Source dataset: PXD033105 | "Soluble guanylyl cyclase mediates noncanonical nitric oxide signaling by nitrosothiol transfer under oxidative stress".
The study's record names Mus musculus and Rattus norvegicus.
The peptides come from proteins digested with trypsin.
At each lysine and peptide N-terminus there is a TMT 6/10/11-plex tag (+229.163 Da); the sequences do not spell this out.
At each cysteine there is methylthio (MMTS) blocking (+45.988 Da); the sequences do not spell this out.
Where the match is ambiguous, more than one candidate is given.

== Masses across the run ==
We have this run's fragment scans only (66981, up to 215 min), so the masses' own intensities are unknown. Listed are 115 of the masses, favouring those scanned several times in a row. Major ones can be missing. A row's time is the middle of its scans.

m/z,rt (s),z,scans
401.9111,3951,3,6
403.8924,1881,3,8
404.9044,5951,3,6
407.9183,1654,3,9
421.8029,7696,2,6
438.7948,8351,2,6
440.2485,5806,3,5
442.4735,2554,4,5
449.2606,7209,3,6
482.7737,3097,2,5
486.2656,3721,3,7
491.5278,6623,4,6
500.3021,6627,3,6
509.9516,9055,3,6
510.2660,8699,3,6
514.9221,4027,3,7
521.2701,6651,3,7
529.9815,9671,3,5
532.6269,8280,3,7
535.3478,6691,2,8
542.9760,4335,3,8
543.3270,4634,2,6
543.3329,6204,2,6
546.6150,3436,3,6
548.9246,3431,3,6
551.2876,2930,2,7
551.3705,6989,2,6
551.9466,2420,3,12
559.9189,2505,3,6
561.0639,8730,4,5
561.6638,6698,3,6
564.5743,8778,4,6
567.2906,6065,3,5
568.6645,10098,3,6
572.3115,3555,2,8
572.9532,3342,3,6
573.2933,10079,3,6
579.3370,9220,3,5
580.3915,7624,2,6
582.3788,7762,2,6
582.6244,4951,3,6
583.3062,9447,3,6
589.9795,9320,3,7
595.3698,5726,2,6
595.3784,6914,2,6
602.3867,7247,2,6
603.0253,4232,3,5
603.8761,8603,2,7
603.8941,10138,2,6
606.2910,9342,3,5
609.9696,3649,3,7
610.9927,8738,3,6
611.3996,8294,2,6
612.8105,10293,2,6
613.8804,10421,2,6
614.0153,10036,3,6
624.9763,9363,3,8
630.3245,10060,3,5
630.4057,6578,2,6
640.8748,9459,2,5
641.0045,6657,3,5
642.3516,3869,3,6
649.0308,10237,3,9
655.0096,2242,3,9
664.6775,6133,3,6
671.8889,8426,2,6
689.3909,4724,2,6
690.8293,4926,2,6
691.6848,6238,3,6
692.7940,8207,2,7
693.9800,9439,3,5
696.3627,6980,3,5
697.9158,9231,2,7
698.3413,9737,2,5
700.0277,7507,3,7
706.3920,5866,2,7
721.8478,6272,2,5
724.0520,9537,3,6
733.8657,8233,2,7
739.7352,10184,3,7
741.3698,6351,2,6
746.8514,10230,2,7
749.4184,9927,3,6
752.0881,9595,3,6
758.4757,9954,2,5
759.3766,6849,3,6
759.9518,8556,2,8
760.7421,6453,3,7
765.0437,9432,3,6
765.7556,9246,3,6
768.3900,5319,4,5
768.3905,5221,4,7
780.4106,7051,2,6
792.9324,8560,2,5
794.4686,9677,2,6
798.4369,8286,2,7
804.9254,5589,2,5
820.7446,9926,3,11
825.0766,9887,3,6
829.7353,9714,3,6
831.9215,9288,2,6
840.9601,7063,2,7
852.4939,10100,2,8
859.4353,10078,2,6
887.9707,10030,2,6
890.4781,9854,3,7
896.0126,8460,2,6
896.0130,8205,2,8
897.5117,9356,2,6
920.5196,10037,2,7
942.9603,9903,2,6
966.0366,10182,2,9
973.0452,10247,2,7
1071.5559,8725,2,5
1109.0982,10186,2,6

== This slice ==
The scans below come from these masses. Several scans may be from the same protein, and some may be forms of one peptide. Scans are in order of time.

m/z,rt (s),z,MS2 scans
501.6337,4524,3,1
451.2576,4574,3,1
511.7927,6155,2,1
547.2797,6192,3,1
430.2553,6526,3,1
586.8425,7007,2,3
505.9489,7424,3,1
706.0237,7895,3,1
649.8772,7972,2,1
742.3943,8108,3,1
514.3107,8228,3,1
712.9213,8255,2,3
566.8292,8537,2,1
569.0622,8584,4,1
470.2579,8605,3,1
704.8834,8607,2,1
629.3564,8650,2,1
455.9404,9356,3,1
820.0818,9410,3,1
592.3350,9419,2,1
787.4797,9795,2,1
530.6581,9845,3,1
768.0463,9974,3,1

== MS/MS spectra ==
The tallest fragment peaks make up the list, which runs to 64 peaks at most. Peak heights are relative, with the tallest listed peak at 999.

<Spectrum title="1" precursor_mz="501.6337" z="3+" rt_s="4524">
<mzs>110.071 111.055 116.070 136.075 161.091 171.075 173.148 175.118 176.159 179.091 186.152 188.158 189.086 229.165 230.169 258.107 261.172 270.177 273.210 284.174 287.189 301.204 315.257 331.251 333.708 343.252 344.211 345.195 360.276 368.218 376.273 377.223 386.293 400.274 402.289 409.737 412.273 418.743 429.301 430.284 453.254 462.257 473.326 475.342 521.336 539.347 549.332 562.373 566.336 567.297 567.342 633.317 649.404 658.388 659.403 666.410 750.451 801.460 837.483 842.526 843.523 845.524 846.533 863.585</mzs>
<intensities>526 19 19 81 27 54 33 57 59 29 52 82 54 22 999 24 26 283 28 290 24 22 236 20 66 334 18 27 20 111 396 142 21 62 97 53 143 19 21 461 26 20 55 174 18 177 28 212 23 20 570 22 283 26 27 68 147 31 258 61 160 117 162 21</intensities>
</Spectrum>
Peaks accounted for:
mz,ion
376.273,y(1) +K
475.342,y(2) +V
562.373,y(3) +S
649.404,y(4) +S
750.451,y(5) +T
837.483,y(6) +S
343.252,b(1) +I
430.284,b(2) +S
567.342,b(3) +H
284.174,b(3)^2
666.410,b(4) +V
333.708,b(4)^2
377.223,b(5)^2 +S
412.273,b(2)-H2O
549.332,b(3)-H2O
368.218,b(5)-H2O^2
418.743,b(6)-H2O^2
462.257,b(7)-H2O^2
315.257,a(1)
402.289,a(2)
539.347,a(3)
161.091,internal ST-CO
171.075,internal ST-H2O
189.086,internal ST
110.071,immonium H
230.169,whole tag
Peptide call: ISHVSTSSVK (confidence 0.99)
From: Phosphatidylinositol 3,4,5-trisphosphate 5-phosphatase 2 (Inppl1, Q9WVR3, Rattus norvegicus)

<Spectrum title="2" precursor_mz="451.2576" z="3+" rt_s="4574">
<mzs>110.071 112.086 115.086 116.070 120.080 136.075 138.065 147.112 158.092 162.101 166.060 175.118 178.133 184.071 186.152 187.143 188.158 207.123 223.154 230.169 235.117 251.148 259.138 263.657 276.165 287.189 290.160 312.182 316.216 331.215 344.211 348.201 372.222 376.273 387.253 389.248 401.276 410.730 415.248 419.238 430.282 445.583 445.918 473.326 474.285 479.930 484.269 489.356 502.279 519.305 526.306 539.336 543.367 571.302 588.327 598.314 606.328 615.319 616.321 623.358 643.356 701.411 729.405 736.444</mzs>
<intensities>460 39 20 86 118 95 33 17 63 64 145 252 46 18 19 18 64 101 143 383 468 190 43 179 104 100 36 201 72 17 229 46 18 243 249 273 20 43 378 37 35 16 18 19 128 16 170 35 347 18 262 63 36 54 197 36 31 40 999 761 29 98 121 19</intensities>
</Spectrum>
Peaks accounted for:
mz,ion
175.118,y(1) +R
276.165,y(2) +T
389.248,y(3) +L
526.306,y(4) +H
263.657,y(4)^2
623.358,y(5) +P
312.182,y(5)^2
736.444,y(6) +L
287.189,b(1) +G
344.211,b(2) +G
415.248,b(3) +A
502.279,b(4) +S
616.321,b(5) +N
729.405,b(6) +L
158.092,y(1)-NH3
259.138,y(2)-NH3
372.222,y(3)-NH3
606.328,y(5)-NH3
484.269,b(4)-H2O
598.314,b(5)-H2O
316.216,a(2)
387.253,a(3)
474.285,a(4)
588.327,a(5)
701.411,a(6)
445.583,p-NH3^3
207.123,internal PH-CO
223.154,internal HL-CO
235.117,internal PH
251.148,internal HL
348.201,internal LPH
110.071,immonium H
112.086,immonium R-NH3
230.169,whole tag
445.918,p-NH3^3 iso1
Peptide call: GGASNLPHLTR (confidence 0.99)
From: Phosphatidylinositol 3,4,5-trisphosphate 5-phosphatase 2 (Inppl1, Q9WVR3, Rattus norvegicus)

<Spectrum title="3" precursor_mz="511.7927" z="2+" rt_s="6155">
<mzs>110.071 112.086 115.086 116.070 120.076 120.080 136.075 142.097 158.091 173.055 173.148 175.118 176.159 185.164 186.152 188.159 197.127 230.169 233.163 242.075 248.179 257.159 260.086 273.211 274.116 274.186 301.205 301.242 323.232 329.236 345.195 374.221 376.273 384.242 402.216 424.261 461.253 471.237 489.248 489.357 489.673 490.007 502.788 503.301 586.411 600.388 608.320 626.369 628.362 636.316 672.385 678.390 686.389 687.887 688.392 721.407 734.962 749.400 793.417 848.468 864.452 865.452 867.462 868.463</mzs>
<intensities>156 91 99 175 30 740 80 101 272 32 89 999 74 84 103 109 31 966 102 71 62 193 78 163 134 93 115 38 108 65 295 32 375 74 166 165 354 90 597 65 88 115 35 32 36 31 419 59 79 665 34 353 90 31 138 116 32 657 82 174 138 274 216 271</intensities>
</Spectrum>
Peaks accounted for:
mz,ion
175.118,y(1) +R
274.186,y(2) +V
678.390,y(6)
345.195,b(1) +D
402.216,b(2) +G
489.248,b(3) +S
636.316,b(4) +F
749.400,b(5) +L
848.468,b(6) +V
158.091,y(1)-NH3
257.159,y(2)-NH3
471.237,b(3)-H2O
374.221,a(2)
461.253,a(3)
608.320,a(4)
721.407,a(5)
502.788,p-H2O^2
112.086,immonium R-NH3
120.080,immonium F
230.169,whole tag
Peptide call: DGSFLVR (confidence 0.95)
From: Phosphatidylinositol 3,4,5-trisphosphate 5-phosphatase 2 (Inppl1, Q9WVR3, Rattus norvegicus) (or a close relative)

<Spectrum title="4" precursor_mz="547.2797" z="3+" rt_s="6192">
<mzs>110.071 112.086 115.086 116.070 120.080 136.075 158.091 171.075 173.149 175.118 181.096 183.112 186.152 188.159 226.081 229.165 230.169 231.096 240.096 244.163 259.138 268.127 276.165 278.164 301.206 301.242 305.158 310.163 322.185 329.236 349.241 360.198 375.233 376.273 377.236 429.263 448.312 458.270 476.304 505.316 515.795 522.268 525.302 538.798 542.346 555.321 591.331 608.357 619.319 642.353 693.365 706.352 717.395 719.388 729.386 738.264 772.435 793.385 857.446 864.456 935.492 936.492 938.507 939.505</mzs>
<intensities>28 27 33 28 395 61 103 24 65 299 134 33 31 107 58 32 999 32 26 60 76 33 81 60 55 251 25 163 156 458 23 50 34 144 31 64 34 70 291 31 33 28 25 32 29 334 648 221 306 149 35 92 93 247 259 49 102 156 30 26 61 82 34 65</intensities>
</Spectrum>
Peaks accounted for:
mz,ion
175.118,y(1) +R
276.165,y(2) +T
375.233,y(3) +V
522.268,y(4) +M(+15.99)
619.319,y(5) +P
310.163,y(5)^2
706.352,y(6) +S
793.385,y(7) +S
329.236,b(1) +V
476.304,b(2) +F
591.331,b(3) +D
719.388,b(4) +Q
158.091,y(1)-NH3
259.138,y(2)-NH3
458.270,y(4)-CH4SO
555.321,y(5)-CH4SO
278.164,y(5)-CH4SO^2
642.353,y(6)-CH4SO
729.386,y(7)-CH4SO
857.446,y(8)-CH4SO
301.242,a(1)
448.312,a(2)
112.086,immonium R-NH3
120.080,immonium F
230.169,whole tag
Peptide call: VFDQQSSPM(+15.99)VTR (confidence 0.99)
From: Phosphatidylinositol 3,4,5-trisphosphate 5-phosphatase 2 (Inppl1, Q9WVR3, Rattus norvegicus)

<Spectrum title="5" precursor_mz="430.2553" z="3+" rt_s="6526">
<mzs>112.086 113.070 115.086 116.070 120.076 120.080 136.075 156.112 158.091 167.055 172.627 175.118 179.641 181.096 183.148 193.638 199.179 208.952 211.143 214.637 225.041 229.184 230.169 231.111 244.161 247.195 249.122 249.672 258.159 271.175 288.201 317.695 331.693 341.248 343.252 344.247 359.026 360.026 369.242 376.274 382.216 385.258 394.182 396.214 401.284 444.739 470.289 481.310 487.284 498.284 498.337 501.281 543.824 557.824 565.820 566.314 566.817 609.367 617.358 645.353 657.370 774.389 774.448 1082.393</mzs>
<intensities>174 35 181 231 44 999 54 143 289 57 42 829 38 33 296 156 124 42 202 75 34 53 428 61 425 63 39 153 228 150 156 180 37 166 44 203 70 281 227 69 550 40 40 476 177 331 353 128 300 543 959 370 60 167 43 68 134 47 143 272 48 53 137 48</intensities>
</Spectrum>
Peaks accounted for:
mz,ion
175.118,y(1) +R
288.201,y(2) +L
401.284,y(3) +L
498.337,y(4) +P
249.672,y(4)^2
774.448,y(6) +FE
193.638,b(1)^2 +R
258.159,b(2)^2 +E
331.693,b(3)^2 +F
396.214,b(4)^2 +E
444.739,b(5)^2 +P
501.281,b(6)^2 +L
557.824,b(7)^2 +L
158.091,y(1)-NH3
271.175,y(2)-NH3
481.310,y(4)-NH3
609.367,y(5)-H2O
498.284,b(2)-NH3
645.353,b(3)-NH3
774.389,b(4)-NH3
183.148,internal PL-CO
211.143,internal PL
112.086,immonium R-NH3
120.080,immonium F
230.169,whole tag
Peptide call: REFEPLLR (confidence 0.99)
From: Phosphatidylinositol 3,4,5-trisphosphate 5-phosphatase 2 (Inppl1, Q9WVR3, Rattus norvegicus) (or a close relative)

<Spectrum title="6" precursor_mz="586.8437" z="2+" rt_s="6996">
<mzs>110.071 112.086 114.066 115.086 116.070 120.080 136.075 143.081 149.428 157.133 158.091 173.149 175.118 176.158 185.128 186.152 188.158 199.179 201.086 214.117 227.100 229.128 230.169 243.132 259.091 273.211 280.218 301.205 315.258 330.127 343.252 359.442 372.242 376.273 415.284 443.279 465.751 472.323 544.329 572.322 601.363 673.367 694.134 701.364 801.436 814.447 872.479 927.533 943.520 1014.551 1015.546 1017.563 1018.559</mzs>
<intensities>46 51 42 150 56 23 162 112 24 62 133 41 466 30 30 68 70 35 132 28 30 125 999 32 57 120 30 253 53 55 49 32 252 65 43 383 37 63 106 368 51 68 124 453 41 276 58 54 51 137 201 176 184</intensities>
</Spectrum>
Peaks accounted for:
mz,ion
175.118,y(1) +R
472.323,y(4) +LLA
601.363,y(5) +E
801.436,y(7) +AE
872.479,y(8) +A
301.205,b(1) +A
372.242,b(2) +A
443.279,b(3) +A
572.322,b(4) +E
701.364,b(5) +E
814.447,b(6) +L
927.533,b(7) +L
158.091,y(1)-NH3
229.128,y(2)-NH3
273.211,a(1)
415.284,a(3)
544.329,a(4)
673.367,a(5)
115.086,internal AA-CO
143.081,internal AA
157.133,internal LA-CO
185.128,internal LA
201.086,internal AE
243.132,internal EL
259.091,internal EE
330.127,internal AEE
112.086,immonium R-NH3
230.169,whole tag
Peptide call: AAAEELLAR (confidence 0.99)
From: Phosphatidylinositol 3,4,5-trisphosphate 5-phosphatase 2 (Inppl1, Q9WVR3, Rattus norvegicus)

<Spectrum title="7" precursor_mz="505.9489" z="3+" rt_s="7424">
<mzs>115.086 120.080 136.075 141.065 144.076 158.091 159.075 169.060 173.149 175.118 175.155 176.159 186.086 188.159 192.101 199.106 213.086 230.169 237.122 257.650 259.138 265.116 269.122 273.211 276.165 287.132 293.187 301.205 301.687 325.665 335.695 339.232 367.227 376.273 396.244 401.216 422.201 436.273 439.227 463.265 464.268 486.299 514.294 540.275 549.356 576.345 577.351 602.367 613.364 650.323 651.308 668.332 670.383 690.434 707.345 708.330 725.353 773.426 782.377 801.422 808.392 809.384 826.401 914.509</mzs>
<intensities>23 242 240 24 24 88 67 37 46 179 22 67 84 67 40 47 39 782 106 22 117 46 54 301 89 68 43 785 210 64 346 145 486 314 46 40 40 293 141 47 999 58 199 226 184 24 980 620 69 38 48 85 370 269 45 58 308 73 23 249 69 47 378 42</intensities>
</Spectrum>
Peaks accounted for:
mz,ion
175.118,y(1) +R
276.165,y(2) +T
439.227,y(3) +Y
540.275,y(4) +T
668.332,y(5) +Q
725.353,y(6) +G
826.401,y(7) +T
301.205,b(1) +A
464.268,b(2) +Y
577.351,b(3) +I
690.434,b(4) +I
158.091,y(1)-NH3
259.138,y(2)-NH3
422.201,y(3)-NH3
650.323,y(5)-H2O
651.308,y(5)-NH3
325.665,y(5)-H2O^2
707.345,y(6)-H2O
708.330,y(6)-NH3
808.392,y(7)-H2O
273.211,a(1)
436.273,a(2)
549.356,a(3)
141.065,internal TG-H2O
159.075,internal TG
186.086,internal GQ
237.122,internal TY-CO
265.116,internal TY
269.122,internal TGQ-H2O
287.132,internal TGQ
136.075,immonium Y
230.169,whole tag
Peptide call: AYIITGQTYTR (confidence 0.99)
From: Adenylosuccinate lyase (Adsl, A6HSY1, Rattus norvegicus)
Probable co-eluting peptide: HFVGMLPEK/3 at m/z 505.96, with y(1) 376.273, b(2) 514.294, y(3) 602.367, b(3) 613.364, b(4) 670.383, b(5) 801.422, b(6) 914.509

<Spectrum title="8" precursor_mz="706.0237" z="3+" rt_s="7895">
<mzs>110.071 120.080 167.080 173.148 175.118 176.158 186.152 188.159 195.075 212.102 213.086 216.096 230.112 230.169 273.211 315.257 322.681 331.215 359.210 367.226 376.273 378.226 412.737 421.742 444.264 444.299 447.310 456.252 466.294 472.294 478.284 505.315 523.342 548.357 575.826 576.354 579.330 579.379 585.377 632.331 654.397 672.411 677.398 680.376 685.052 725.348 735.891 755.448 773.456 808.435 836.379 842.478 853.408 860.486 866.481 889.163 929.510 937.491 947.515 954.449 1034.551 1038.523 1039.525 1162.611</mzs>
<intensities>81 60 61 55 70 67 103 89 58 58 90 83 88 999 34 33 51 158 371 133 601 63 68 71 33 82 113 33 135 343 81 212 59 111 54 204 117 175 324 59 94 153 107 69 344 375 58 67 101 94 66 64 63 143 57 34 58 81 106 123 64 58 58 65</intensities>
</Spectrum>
Peaks accounted for:
mz,ion
376.273,y(1) +K
505.315,y(2) +E
576.354,y(3) +A
725.348,y(4) +C
853.408,y(5) +Q
954.449,y(6) +T
359.210,b(1) +E
472.294,b(2) +L
585.377,b(3) +L
672.411,b(4) +S
773.456,b(5) +T
860.486,b(6) +S
947.515,b(7) +S
1034.551,b(8) +S
1162.611,b(9) +Q
836.379,y(5)-NH3
654.397,b(4)-H2O
755.448,b(5)-H2O
842.478,b(6)-H2O
929.510,b(7)-H2O
331.215,a(1)
444.299,a(2)
212.102,internal QT-H2O
216.096,internal SQ
230.112,internal QT
230.169,whole tag
Peptide call: ELLSTSSSQTQCAEK (confidence 0.99)
From: WD repeat-containing protein 91 (Wdr91, B2RYI0, Rattus norvegicus)
Probable co-eluting peptide: TFTTQETITNAETAK/3 at m/z 705.38, with y(2) 447.310, b(2) 478.284, y(3) 548.357, b(3) 579.330, y(4) 677.398, b(4) 680.376, b(5) 808.435, b(7) 1038.523

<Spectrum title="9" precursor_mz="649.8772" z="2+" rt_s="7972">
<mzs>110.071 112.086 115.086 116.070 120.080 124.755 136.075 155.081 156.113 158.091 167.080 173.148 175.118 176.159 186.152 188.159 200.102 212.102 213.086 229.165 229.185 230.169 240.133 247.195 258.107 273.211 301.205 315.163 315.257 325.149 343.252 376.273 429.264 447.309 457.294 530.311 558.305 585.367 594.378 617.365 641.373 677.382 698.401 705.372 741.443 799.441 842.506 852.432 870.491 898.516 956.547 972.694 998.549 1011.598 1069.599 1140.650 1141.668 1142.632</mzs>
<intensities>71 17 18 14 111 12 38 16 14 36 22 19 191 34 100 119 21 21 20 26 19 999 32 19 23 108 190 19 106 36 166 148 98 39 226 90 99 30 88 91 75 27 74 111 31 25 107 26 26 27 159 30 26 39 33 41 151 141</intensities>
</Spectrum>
Peaks accounted for:
mz,ion
376.273,y(1) +K
447.309,y(2) +A
594.378,y(3) +F
741.443,y(4) +F
870.491,y(5) +E
998.549,y(6) +Q
301.205,b(1) +A
429.264,b(2) +Q
558.305,b(3) +E
705.372,b(4) +F
852.432,b(5) +F
273.211,a(1)
530.311,a(3)
677.382,a(4)
120.080,immonium F
230.169,whole tag
Peptide call: AQEFFAK (confidence 0.99)
From: WD repeat-containing protein 91 (Wdr91, B2RYI0, Rattus norvegicus)

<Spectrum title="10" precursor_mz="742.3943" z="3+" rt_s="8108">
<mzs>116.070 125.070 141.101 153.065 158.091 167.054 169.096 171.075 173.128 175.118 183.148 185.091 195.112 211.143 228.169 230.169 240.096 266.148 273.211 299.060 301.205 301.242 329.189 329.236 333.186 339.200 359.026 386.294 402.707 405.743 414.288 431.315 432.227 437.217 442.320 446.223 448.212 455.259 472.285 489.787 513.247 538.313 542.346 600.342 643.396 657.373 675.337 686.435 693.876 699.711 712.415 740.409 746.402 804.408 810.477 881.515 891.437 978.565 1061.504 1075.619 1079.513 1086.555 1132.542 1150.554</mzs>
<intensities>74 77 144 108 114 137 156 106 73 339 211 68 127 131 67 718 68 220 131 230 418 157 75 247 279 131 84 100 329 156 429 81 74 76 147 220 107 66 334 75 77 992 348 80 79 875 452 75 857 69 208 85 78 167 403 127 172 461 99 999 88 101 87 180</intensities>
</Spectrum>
Peaks accounted for:
mz,ion
175.118,y(1) +R
472.285,y(4) +PSI
600.342,y(5) +Q
810.477,y(7) +PL
405.743,y(7)^2
881.515,y(8) +A
978.565,y(9) +P
489.787,y(9)^2
1075.619,y(10) +P
538.313,y(10)^2
301.205,b(1) +A
414.288,b(2) +L
542.346,b(3) +Q
657.373,b(4) +D
804.408,b(5) +M(+15.99)
891.437,b(6) +S
1079.513,b(8) +ST
1150.554,b(9) +A
158.091,y(1)-NH3
455.259,y(4)-NH3
740.409,b(5)-CH4SO
1061.504,b(8)-H2O
1086.555,b(9)-CH4SO
1132.542,b(9)-H2O
273.211,a(1)
386.294,a(2)
141.101,internal AP-CO
169.096,internal AP
183.148,internal PL-CO
185.091,internal PS
195.112,internal PP
211.143,internal PL
266.148,internal APP
339.200,internal PLQ
230.169,whole tag
Peptide call: ALQDM(+15.99)SSTAPPAPLQPSIR (confidence 0.99)
From: Phosphatidylinositol 3,4,5-trisphosphate 5-phosphatase 2 (Inppl1, Q9WVR3, Rattus norvegicus)

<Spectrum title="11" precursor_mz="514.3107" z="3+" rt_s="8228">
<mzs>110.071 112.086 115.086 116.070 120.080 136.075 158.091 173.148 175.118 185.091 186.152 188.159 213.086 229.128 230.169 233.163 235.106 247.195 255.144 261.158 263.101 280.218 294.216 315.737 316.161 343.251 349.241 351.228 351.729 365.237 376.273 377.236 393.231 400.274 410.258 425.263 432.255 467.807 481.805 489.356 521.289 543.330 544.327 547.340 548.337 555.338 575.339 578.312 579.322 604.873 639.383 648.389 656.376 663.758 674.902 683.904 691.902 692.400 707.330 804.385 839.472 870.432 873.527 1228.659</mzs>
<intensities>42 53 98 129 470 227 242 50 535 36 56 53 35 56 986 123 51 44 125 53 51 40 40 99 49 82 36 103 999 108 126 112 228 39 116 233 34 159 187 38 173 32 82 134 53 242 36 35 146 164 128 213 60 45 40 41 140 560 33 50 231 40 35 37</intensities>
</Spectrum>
Peaks accounted for:
mz,ion
175.118,y(1) +R
432.255,y(4) +VSA
579.322,y(5) +F
692.400,y(6) +I
839.472,y(7) +F
294.216,b(1)^2 +K
351.729,b(2)^2 +D
425.263,b(3)^2 +F
481.805,b(4)^2 +I
555.338,b(5)^2 +F
604.873,b(6)^2 +V
648.389,b(7)^2 +S
683.904,b(8)^2 +A
158.091,y(1)-NH3
229.128,y(2)-NH3
316.161,y(3)-NH3
639.383,b(7)-H2O^2
674.902,b(8)-H2O^2
233.163,internal FI-CO
235.106,internal DF-CO
261.158,internal FI
263.101,internal DF
112.086,immonium R-NH3
120.080,immonium F
230.169,whole tag
Peptide call: KDFIFVSAR (confidence 0.99)
From: Phosphatidylinositol 3,4,5-trisphosphate 5-phosphatase 2 (Inppl1, Q9WVR3, Rattus norvegicus)

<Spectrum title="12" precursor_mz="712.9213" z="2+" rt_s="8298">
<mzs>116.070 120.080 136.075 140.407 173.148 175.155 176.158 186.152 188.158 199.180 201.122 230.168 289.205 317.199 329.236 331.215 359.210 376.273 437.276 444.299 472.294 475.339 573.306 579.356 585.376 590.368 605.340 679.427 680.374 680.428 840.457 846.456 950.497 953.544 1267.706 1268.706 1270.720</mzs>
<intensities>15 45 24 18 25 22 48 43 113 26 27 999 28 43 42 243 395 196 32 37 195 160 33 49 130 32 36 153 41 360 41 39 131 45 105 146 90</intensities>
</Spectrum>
Peaks accounted for:
mz,ion
376.273,y(1) +K
475.339,y(2) +V
590.368,y(3) +D
840.457,y(5) +SY
953.544,y(6) +I
359.210,b(1) +E
472.294,b(2) +I
585.376,b(3) +I
950.497,b(6) +SYD
331.215,a(1)
444.299,a(2)
136.075,immonium Y
230.168,whole tag
Peptide call: EIISYDVK (confidence 0.99)
From: N-acylneuraminate cytidylyltransferase (Cmas, P69060, Rattus norvegicus)

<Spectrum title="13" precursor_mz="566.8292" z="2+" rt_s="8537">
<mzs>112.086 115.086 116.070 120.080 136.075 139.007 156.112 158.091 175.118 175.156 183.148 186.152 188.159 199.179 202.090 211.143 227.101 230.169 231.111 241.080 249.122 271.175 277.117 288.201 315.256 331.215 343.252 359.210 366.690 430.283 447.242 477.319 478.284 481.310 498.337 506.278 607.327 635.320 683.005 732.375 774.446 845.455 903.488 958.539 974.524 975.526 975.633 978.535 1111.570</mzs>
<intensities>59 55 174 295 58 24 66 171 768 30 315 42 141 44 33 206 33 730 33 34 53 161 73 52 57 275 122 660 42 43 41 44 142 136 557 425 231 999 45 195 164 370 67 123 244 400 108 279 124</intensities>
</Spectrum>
Compared with scan 5, the neutral mass is about 156.10 Da lighter. Shared peaks include that scan's y(1), y(2), y(4) and y(6).
Peaks accounted for:
mz,ion
175.118,y(1) +R
288.201,y(2) +L
498.337,y(4) +PL
774.446,y(6) +FE
359.210,b(1) +E
506.278,b(2) +F
635.320,b(3) +E
732.375,b(4) +P
845.455,b(5) +L
958.539,b(6) +L
158.091,y(1)-NH3
271.175,y(2)-NH3
481.310,y(4)-NH3
331.215,a(1)
478.284,a(2)
607.327,a(3)
183.148,internal PL-CO
211.143,internal PL
227.101,internal EP
249.122,internal FE-CO
277.117,internal FE
112.086,immonium R-NH3
120.080,immonium F
230.169,whole tag
Peptide call: EFEPLLR (confidence 0.99)
From: Phosphatidylinositol 3,4,5-trisphosphate 5-phosphatase 2 (Inppl1, Q9WVR3, Rattus norvegicus) (or a close relative)

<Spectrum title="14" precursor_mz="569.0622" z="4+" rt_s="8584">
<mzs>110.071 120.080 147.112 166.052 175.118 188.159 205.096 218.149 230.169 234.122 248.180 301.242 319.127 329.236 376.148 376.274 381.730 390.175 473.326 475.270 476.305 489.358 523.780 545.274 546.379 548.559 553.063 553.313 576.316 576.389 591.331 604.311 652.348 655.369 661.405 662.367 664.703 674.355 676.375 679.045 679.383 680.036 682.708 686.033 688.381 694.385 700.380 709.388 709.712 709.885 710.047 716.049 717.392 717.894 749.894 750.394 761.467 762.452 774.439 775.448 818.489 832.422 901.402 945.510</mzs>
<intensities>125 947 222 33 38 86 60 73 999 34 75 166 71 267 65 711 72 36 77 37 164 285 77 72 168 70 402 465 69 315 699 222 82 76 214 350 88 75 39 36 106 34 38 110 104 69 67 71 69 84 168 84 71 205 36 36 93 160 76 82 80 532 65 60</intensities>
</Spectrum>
Peaks accounted for: none made
Peptide call: no reliable match

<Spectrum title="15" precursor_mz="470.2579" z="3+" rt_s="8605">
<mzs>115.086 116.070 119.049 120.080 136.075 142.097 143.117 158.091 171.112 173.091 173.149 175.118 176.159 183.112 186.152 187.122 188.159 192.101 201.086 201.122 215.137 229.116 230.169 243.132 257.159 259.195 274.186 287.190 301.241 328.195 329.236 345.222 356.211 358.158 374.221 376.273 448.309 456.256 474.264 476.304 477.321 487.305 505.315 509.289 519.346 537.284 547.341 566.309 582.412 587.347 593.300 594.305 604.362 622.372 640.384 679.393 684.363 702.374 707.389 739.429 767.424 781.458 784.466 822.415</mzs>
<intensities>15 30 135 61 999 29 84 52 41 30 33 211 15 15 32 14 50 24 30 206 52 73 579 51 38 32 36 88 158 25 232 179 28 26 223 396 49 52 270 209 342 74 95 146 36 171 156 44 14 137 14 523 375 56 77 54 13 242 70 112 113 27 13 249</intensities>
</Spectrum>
Peaks accounted for:
mz,ion
175.118,y(1) +R
274.186,y(2) +V
345.222,y(3) +A
474.264,y(4) +E
587.347,y(5) +L
702.374,y(6) +D
287.190,b(1) +G
374.221,b(2) +S
537.284,b(3) +Y
594.305,b(4) +G
707.389,b(5) +L
822.415,b(6) +D
158.091,y(1)-NH3
257.159,y(2)-NH3
328.195,y(3)-NH3
456.256,y(4)-H2O
684.363,y(6)-H2O
356.211,b(2)-H2O
259.195,a(1)
509.289,a(3)
566.309,a(4)
679.393,a(5)
143.117,internal GL-CO
171.112,internal GL
173.091,internal EA-CO
201.086,internal EA
201.122,internal LD-CO
215.137,internal LE-CO
229.116,internal LD
243.132,internal LE
358.158,internal DLE
136.075,immonium Y
230.169,whole tag
Peptide call: GSYGLDLEAVR (confidence 0.99)
From: Phosphatidylinositol 3,4,5-trisphosphate 5-phosphatase 2 (Inppl1, Q9WVR3, Rattus norvegicus)
Probable co-eluting peptide: VFAGYYTK/3 at m/z 469.61, with y(1) 376.273, b(2) 476.304, y(2) 477.321, b(3) 547.341, b(4) 604.362, y(3) 640.384, b(5) 767.424

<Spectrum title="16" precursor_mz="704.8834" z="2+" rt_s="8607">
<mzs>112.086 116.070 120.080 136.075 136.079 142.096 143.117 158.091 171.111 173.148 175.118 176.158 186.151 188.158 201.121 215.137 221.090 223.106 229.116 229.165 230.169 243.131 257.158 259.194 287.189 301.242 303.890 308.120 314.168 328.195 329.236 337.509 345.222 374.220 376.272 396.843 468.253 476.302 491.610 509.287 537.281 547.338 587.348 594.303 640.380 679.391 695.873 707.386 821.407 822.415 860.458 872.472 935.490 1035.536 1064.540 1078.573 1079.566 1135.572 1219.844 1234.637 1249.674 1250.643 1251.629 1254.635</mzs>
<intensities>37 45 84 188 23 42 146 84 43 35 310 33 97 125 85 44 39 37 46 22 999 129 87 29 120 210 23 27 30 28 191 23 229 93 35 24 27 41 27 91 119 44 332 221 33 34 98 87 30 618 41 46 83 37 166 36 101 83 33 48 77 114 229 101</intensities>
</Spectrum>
The same neutral mass as scan 15, in a different charge state and at about the same time. Shared peaks include that scan's b(2), b(3), b(4), b(5), b(6), y(1), y(3) and y(5).
Peaks accounted for:
mz,ion
175.118,y(1) +R
345.222,y(3) +AV
587.348,y(5) +LE
872.472,y(8) +GLD
1035.536,y(9) +Y
287.189,b(1) +G
374.220,b(2) +S
537.281,b(3) +Y
594.303,b(4) +G
707.386,b(5) +L
822.415,b(6) +D
935.490,b(7) +L
1064.540,b(8) +E
1135.572,b(9) +A
1234.637,b(10) +V
158.091,y(1)-NH3
257.158,y(2)-NH3
328.195,y(3)-NH3
259.194,a(1)
509.287,a(3)
679.391,a(5)
695.873,p-H2O^2
143.117,internal GL-CO
171.111,internal GL
201.121,internal LD-CO
215.137,internal LE-CO
221.090,internal YG
229.116,internal LD
243.131,internal LE
308.120,internal SYG
314.168,internal LEA
112.086,immonium R-NH3
136.075,immonium Y
230.169,whole tag
Peptide call: GSYGLDLEAVR (confidence 0.99)
From: Phosphatidylinositol 3,4,5-trisphosphate 5-phosphatase 2 (Inppl1, Q9WVR3, Rattus norvegicus)
Probable co-eluting peptide: VFAGYYTK/2 at m/z 703.91, with y(1) 376.272, b(2) 476.302, b(3) 547.338, y(3) 640.380, y(5) 860.458, y(7) 1078.573

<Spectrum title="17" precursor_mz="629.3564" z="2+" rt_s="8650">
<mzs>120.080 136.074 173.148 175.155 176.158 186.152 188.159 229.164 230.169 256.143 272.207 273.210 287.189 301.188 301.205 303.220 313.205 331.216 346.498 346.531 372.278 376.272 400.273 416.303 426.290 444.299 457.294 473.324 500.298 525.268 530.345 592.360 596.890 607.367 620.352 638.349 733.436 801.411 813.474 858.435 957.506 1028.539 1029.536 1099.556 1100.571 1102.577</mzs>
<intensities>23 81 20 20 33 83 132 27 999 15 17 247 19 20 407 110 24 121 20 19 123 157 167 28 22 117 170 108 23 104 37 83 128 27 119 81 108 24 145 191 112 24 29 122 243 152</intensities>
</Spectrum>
Peaks accounted for:
mz,ion
376.272,y(1) +K
525.268,y(2) +C
638.349,y(3) +I
801.411,y(4) +Y
858.435,y(5) +G
957.506,y(6) +V
301.205,b(1) +A
400.273,b(2) +V
457.294,b(3) +G
620.352,b(4) +Y
733.436,b(5) +I
273.210,a(1)
372.278,a(2)
592.360,a(4)
136.074,immonium Y
230.169,whole tag
Peptide call: AVGYICK (confidence 0.99)
From: N-acylneuraminate cytidylyltransferase (Cmas, P69060, Rattus norvegicus)

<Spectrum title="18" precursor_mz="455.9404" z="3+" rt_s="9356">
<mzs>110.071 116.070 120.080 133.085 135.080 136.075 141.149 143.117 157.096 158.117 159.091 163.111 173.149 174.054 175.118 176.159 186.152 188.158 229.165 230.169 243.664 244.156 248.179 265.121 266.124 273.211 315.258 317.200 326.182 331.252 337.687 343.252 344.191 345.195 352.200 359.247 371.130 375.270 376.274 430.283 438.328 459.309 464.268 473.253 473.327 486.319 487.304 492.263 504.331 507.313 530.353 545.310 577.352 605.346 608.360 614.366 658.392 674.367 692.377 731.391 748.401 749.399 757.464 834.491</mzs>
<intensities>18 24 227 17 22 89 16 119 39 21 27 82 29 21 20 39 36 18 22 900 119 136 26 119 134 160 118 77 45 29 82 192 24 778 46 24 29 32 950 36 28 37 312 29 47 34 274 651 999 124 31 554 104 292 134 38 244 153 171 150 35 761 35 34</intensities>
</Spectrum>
Peaks accounted for:
mz,ion
376.274,y(1) +K
504.331,y(2) +Q
345.195,b(1) +D
492.263,b(2) +F
605.346,b(3) +L
692.377,b(4) +S
749.399,b(5) +G
359.247,y(1)-NH3
486.319,y(2)-H2O
487.304,y(2)-NH3
244.156,y(2)-NH3^2
674.367,b(4)-H2O
731.391,b(5)-H2O
317.200,a(1)
464.268,a(2)
577.352,a(3)
120.080,immonium F
230.169,whole tag
Peptide call: DFLSGIQK (confidence 0.99)
From: Phosphatidylinositol 3,4,5-trisphosphate 5-phosphatase 2 (Inppl1, Q9WVR3, Rattus norvegicus)

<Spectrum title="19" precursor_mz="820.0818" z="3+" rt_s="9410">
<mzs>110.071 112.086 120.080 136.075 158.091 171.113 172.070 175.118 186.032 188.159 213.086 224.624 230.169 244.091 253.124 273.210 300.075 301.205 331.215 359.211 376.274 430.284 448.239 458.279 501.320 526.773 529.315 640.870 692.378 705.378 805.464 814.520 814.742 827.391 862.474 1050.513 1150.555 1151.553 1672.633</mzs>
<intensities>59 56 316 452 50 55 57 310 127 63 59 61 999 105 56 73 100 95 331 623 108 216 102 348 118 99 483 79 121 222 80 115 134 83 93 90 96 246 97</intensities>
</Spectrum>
Peaks accounted for:
mz,ion
175.118,y(1) +R
526.773,y(6)^2
827.391,y(12)^2
1050.513,y(16)^2
359.211,b(1) +E
458.279,b(2) +V
529.315,b(3) +A
692.378,b(4) +Y
805.464,b(5) +L
158.091,y(1)-NH3
331.215,a(1)
430.284,a(2)
501.320,a(3)
171.113,internal VA
172.070,internal GN
244.091,internal NE
112.086,immonium R-NH3
136.075,immonium Y
230.169,whole tag
Peptide call: EVAYLGNEVSDEECLKR (confidence 0.99)
From: N-acylneuraminate cytidylyltransferase (Cmas, P69060, Rattus norvegicus)

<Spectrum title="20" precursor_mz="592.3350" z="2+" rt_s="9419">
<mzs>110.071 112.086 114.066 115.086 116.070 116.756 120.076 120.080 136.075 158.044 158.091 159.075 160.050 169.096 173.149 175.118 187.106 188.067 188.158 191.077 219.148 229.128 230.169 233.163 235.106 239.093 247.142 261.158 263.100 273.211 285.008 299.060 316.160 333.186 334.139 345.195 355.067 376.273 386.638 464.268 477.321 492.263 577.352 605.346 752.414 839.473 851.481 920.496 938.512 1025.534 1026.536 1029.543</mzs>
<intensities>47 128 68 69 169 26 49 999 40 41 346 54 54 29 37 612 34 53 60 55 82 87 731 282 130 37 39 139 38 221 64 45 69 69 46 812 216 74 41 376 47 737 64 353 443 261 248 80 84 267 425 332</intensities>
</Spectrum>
Peaks accounted for:
mz,ion
175.118,y(1) +R
333.186,y(3) +SA
839.473,y(7)
345.195,b(1) +D
492.263,b(2) +F
605.346,b(3) +I
752.414,b(4) +F
851.481,b(5) +V
938.512,b(6) +S
158.091,y(1)-NH3
229.128,y(2)-NH3
316.160,y(3)-NH3
920.496,b(6)-H2O
464.268,a(2)
577.352,a(3)
159.075,internal SA
169.096,internal VS-H2O
187.106,internal VS
219.148,internal FV-CO
233.163,internal FI-CO
247.142,internal FV
261.158,internal FI
112.086,immonium R-NH3
120.080,immonium F
230.169,whole tag
Peptide call: DFIFVSAR (confidence 0.99)
From: Phosphatidylinositol 3,4,5-trisphosphate 5-phosphatase 2 (Inppl1, Q9WVR3, Rattus norvegicus)

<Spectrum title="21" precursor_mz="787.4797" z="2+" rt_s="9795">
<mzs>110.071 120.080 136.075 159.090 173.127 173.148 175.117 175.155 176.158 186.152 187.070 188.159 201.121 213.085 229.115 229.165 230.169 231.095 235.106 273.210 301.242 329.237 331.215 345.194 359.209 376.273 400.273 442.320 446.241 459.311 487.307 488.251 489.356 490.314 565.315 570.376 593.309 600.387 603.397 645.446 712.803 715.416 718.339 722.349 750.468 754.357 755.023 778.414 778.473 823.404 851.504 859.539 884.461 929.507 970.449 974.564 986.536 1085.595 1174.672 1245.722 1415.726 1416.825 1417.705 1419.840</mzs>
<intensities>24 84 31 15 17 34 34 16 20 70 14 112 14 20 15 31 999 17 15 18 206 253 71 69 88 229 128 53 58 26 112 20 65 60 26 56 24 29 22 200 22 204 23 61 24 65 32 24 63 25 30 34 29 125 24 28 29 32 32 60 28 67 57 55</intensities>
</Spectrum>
Peaks accounted for:
mz,ion
376.273,y(1) +K
489.356,y(2) +I
645.446,y(4) +GV
859.539,y(6) +VD
974.564,y(7) +D
1174.672,y(9) +SL
1245.722,y(10) +A
329.237,b(1) +V
400.273,b(2) +A
487.307,b(3) +S
600.387,b(4) +L
715.416,b(5) +D
929.507,b(7) +VD
986.536,b(8) +G
1085.595,b(9) +V
301.242,a(1)
459.311,a(3)
778.473,p-H2O^2
173.127,internal SL-CO
201.121,internal SL
229.115,internal LD
230.169,whole tag
Peptide call: VASLDVDGVIK (confidence 0.99)
From: WD repeat-containing protein 91 (Wdr91, B2RYI0, Rattus norvegicus)

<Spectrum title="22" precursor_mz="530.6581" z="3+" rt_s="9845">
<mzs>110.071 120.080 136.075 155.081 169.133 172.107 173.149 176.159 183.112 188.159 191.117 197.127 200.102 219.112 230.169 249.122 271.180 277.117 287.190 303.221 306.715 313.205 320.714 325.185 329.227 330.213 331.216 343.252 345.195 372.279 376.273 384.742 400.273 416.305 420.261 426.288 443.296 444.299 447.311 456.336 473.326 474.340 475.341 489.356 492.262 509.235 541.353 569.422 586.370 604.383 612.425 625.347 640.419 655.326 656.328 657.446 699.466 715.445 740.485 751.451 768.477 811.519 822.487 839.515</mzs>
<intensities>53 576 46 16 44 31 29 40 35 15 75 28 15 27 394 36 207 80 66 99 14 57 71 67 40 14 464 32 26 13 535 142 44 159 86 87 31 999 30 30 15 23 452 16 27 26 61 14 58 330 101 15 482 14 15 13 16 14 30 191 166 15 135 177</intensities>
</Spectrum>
Peaks accounted for:
mz,ion
376.273,y(1) +K
475.341,y(2) +V
604.383,y(3) +E
751.451,y(4) +F
822.487,y(5) +A
331.216,b(1) +T
444.299,b(2) +I
541.353,b(3) +P
640.419,b(4) +V
768.477,b(5) +Q
839.515,b(6) +A
586.370,y(3)-H2O
426.288,b(2)-H2O
303.221,a(1)
416.305,a(2)
612.425,a(4)
740.485,a(5)
811.519,a(6)
169.133,internal PV-CO
172.107,internal QA-CO
191.117,internal AF-CO
197.127,internal PV
200.102,internal QA
219.112,internal AF
249.122,internal FE-CO
277.117,internal FE
325.185,internal PVQ
120.080,immonium F
230.169,whole tag
Peptide call: TIPVQAFEVK (confidence 0.99)
From: Phosphatidylinositol 3,4,5-trisphosphate 5-phosphatase 2 (Inppl1, Q9WVR3, Rattus norvegicus)

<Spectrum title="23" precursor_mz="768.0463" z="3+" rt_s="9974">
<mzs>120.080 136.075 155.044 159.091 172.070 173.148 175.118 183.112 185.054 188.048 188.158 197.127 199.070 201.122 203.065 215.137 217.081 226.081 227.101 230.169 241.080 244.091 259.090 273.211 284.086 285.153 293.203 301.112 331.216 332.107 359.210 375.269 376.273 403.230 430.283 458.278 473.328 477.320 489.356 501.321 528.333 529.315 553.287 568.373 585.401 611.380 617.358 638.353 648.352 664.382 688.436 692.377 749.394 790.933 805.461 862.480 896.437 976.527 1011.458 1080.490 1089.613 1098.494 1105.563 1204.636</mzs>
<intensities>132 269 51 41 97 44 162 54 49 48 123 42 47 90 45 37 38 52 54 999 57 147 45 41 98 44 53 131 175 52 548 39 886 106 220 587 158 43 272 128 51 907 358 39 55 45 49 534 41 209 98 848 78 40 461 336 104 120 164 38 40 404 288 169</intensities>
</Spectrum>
Relative to scan 19, the neutral mass is about 156.11 Da lighter. Recurring here: that scan's b(1), b(2), b(3), b(4) and b(5).
Peaks accounted for:
mz,ion
376.273,y(1) +K
489.356,y(2) +L
638.353,y(3) +C
896.437,y(5) +EE
1011.458,y(6) +D
1098.494,y(7) +S
359.210,b(1) +E
458.278,b(2) +V
529.315,b(3) +A
692.377,b(4) +Y
805.461,b(5) +L
862.480,b(6) +G
976.527,b(7) +N
1105.563,b(8) +E
1204.636,b(9) +V
1080.490,y(7)-H2O
331.216,a(1)
430.283,a(2)
501.321,a(3)
664.382,a(4)
172.070,internal GN
185.054,internal SD-H2O
203.065,internal SD
226.081,internal NE-H2O
241.080,internal EE-H2O
244.091,internal NE
259.090,internal EE
285.153,internal LGN
301.112,internal GNE
332.107,internal SDE
136.075,immonium Y
230.169,whole tag
Peptide call: EVAYLGNEVSDEECLK (confidence 0.99)
From: N-acylneuraminate cytidylyltransferase (Cmas, P69060, Rattus norvegicus)

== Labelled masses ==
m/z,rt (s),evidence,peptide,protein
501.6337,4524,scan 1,ISHVSTSSVK,Inppl1
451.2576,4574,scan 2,GGASNLPHLTR,Inppl1
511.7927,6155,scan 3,DGSFLVR,Inppl1 (or a close relative)
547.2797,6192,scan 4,VFDQQSSPM(+15.99)VTR,Inppl1
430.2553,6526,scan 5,REFEPLLR,Inppl1 (or a close relative)
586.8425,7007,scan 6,AAAEELLAR,Inppl1
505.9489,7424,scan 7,AYIITGQTYTR,Adsl
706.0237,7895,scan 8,ELLSTSSSQTQCAEK,Wdr91
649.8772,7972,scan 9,AQEFFAK,Wdr91
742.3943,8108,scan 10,ALQDM(+15.99)SSTAPPAPLQPSIR,Inppl1
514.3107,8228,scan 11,KDFIFVSAR,Inppl1
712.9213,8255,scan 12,EIISYDVK,Cmas
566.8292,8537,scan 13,EFEPLLR,Inppl1 (or a close relative)
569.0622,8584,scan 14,unassigned,-
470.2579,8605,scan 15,GSYGLDLEAVR,Inppl1
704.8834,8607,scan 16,GSYGLDLEAVR,Inppl1
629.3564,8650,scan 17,AVGYICK,Cmas
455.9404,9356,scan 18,DFLSGIQK,Inppl1
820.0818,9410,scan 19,EVAYLGNEVSDEECLKR,Cmas
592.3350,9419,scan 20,DFIFVSAR,Inppl1
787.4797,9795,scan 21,VASLDVDGVIK,Wdr91
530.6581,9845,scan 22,TIPVQAFEVK,Inppl1
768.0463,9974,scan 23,EVAYLGNEVSDEECLK,Cmas

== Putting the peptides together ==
- Scans 1, 2, 3, 4, 5, 6, 10, 11, 13, 15, 16, 18, 20 and 22: 13 peptides of Phosphatidylinositol 3,4,5-trisphosphate 5-phosphatase 2 (Inppl1, Q9WVR3, Rattus norvegicus). These scans cover residues 29-37, 41-47, 188-209, 235-246, 273-280, 285-303, 307-316, 392-400, 523-532 and 627-634 of its 1257 residues. 3 of the peptides could also come from a close relative.
- Scans 8, 9 and 21: 3 peptides of WD repeat-containing protein 91 (Wdr91, B2RYI0, Rattus norvegicus). These scans cover residues 108-114, 342-356 and 423-433 of its 747 residues.
- Scans 12, 17, 19 and 23: 4 peptides of N-acylneuraminate cytidylyltransferase (Cmas, P69060, Rattus norvegicus). These scans cover residues 297-304, 365-381 and 398-404 of its 432 residues.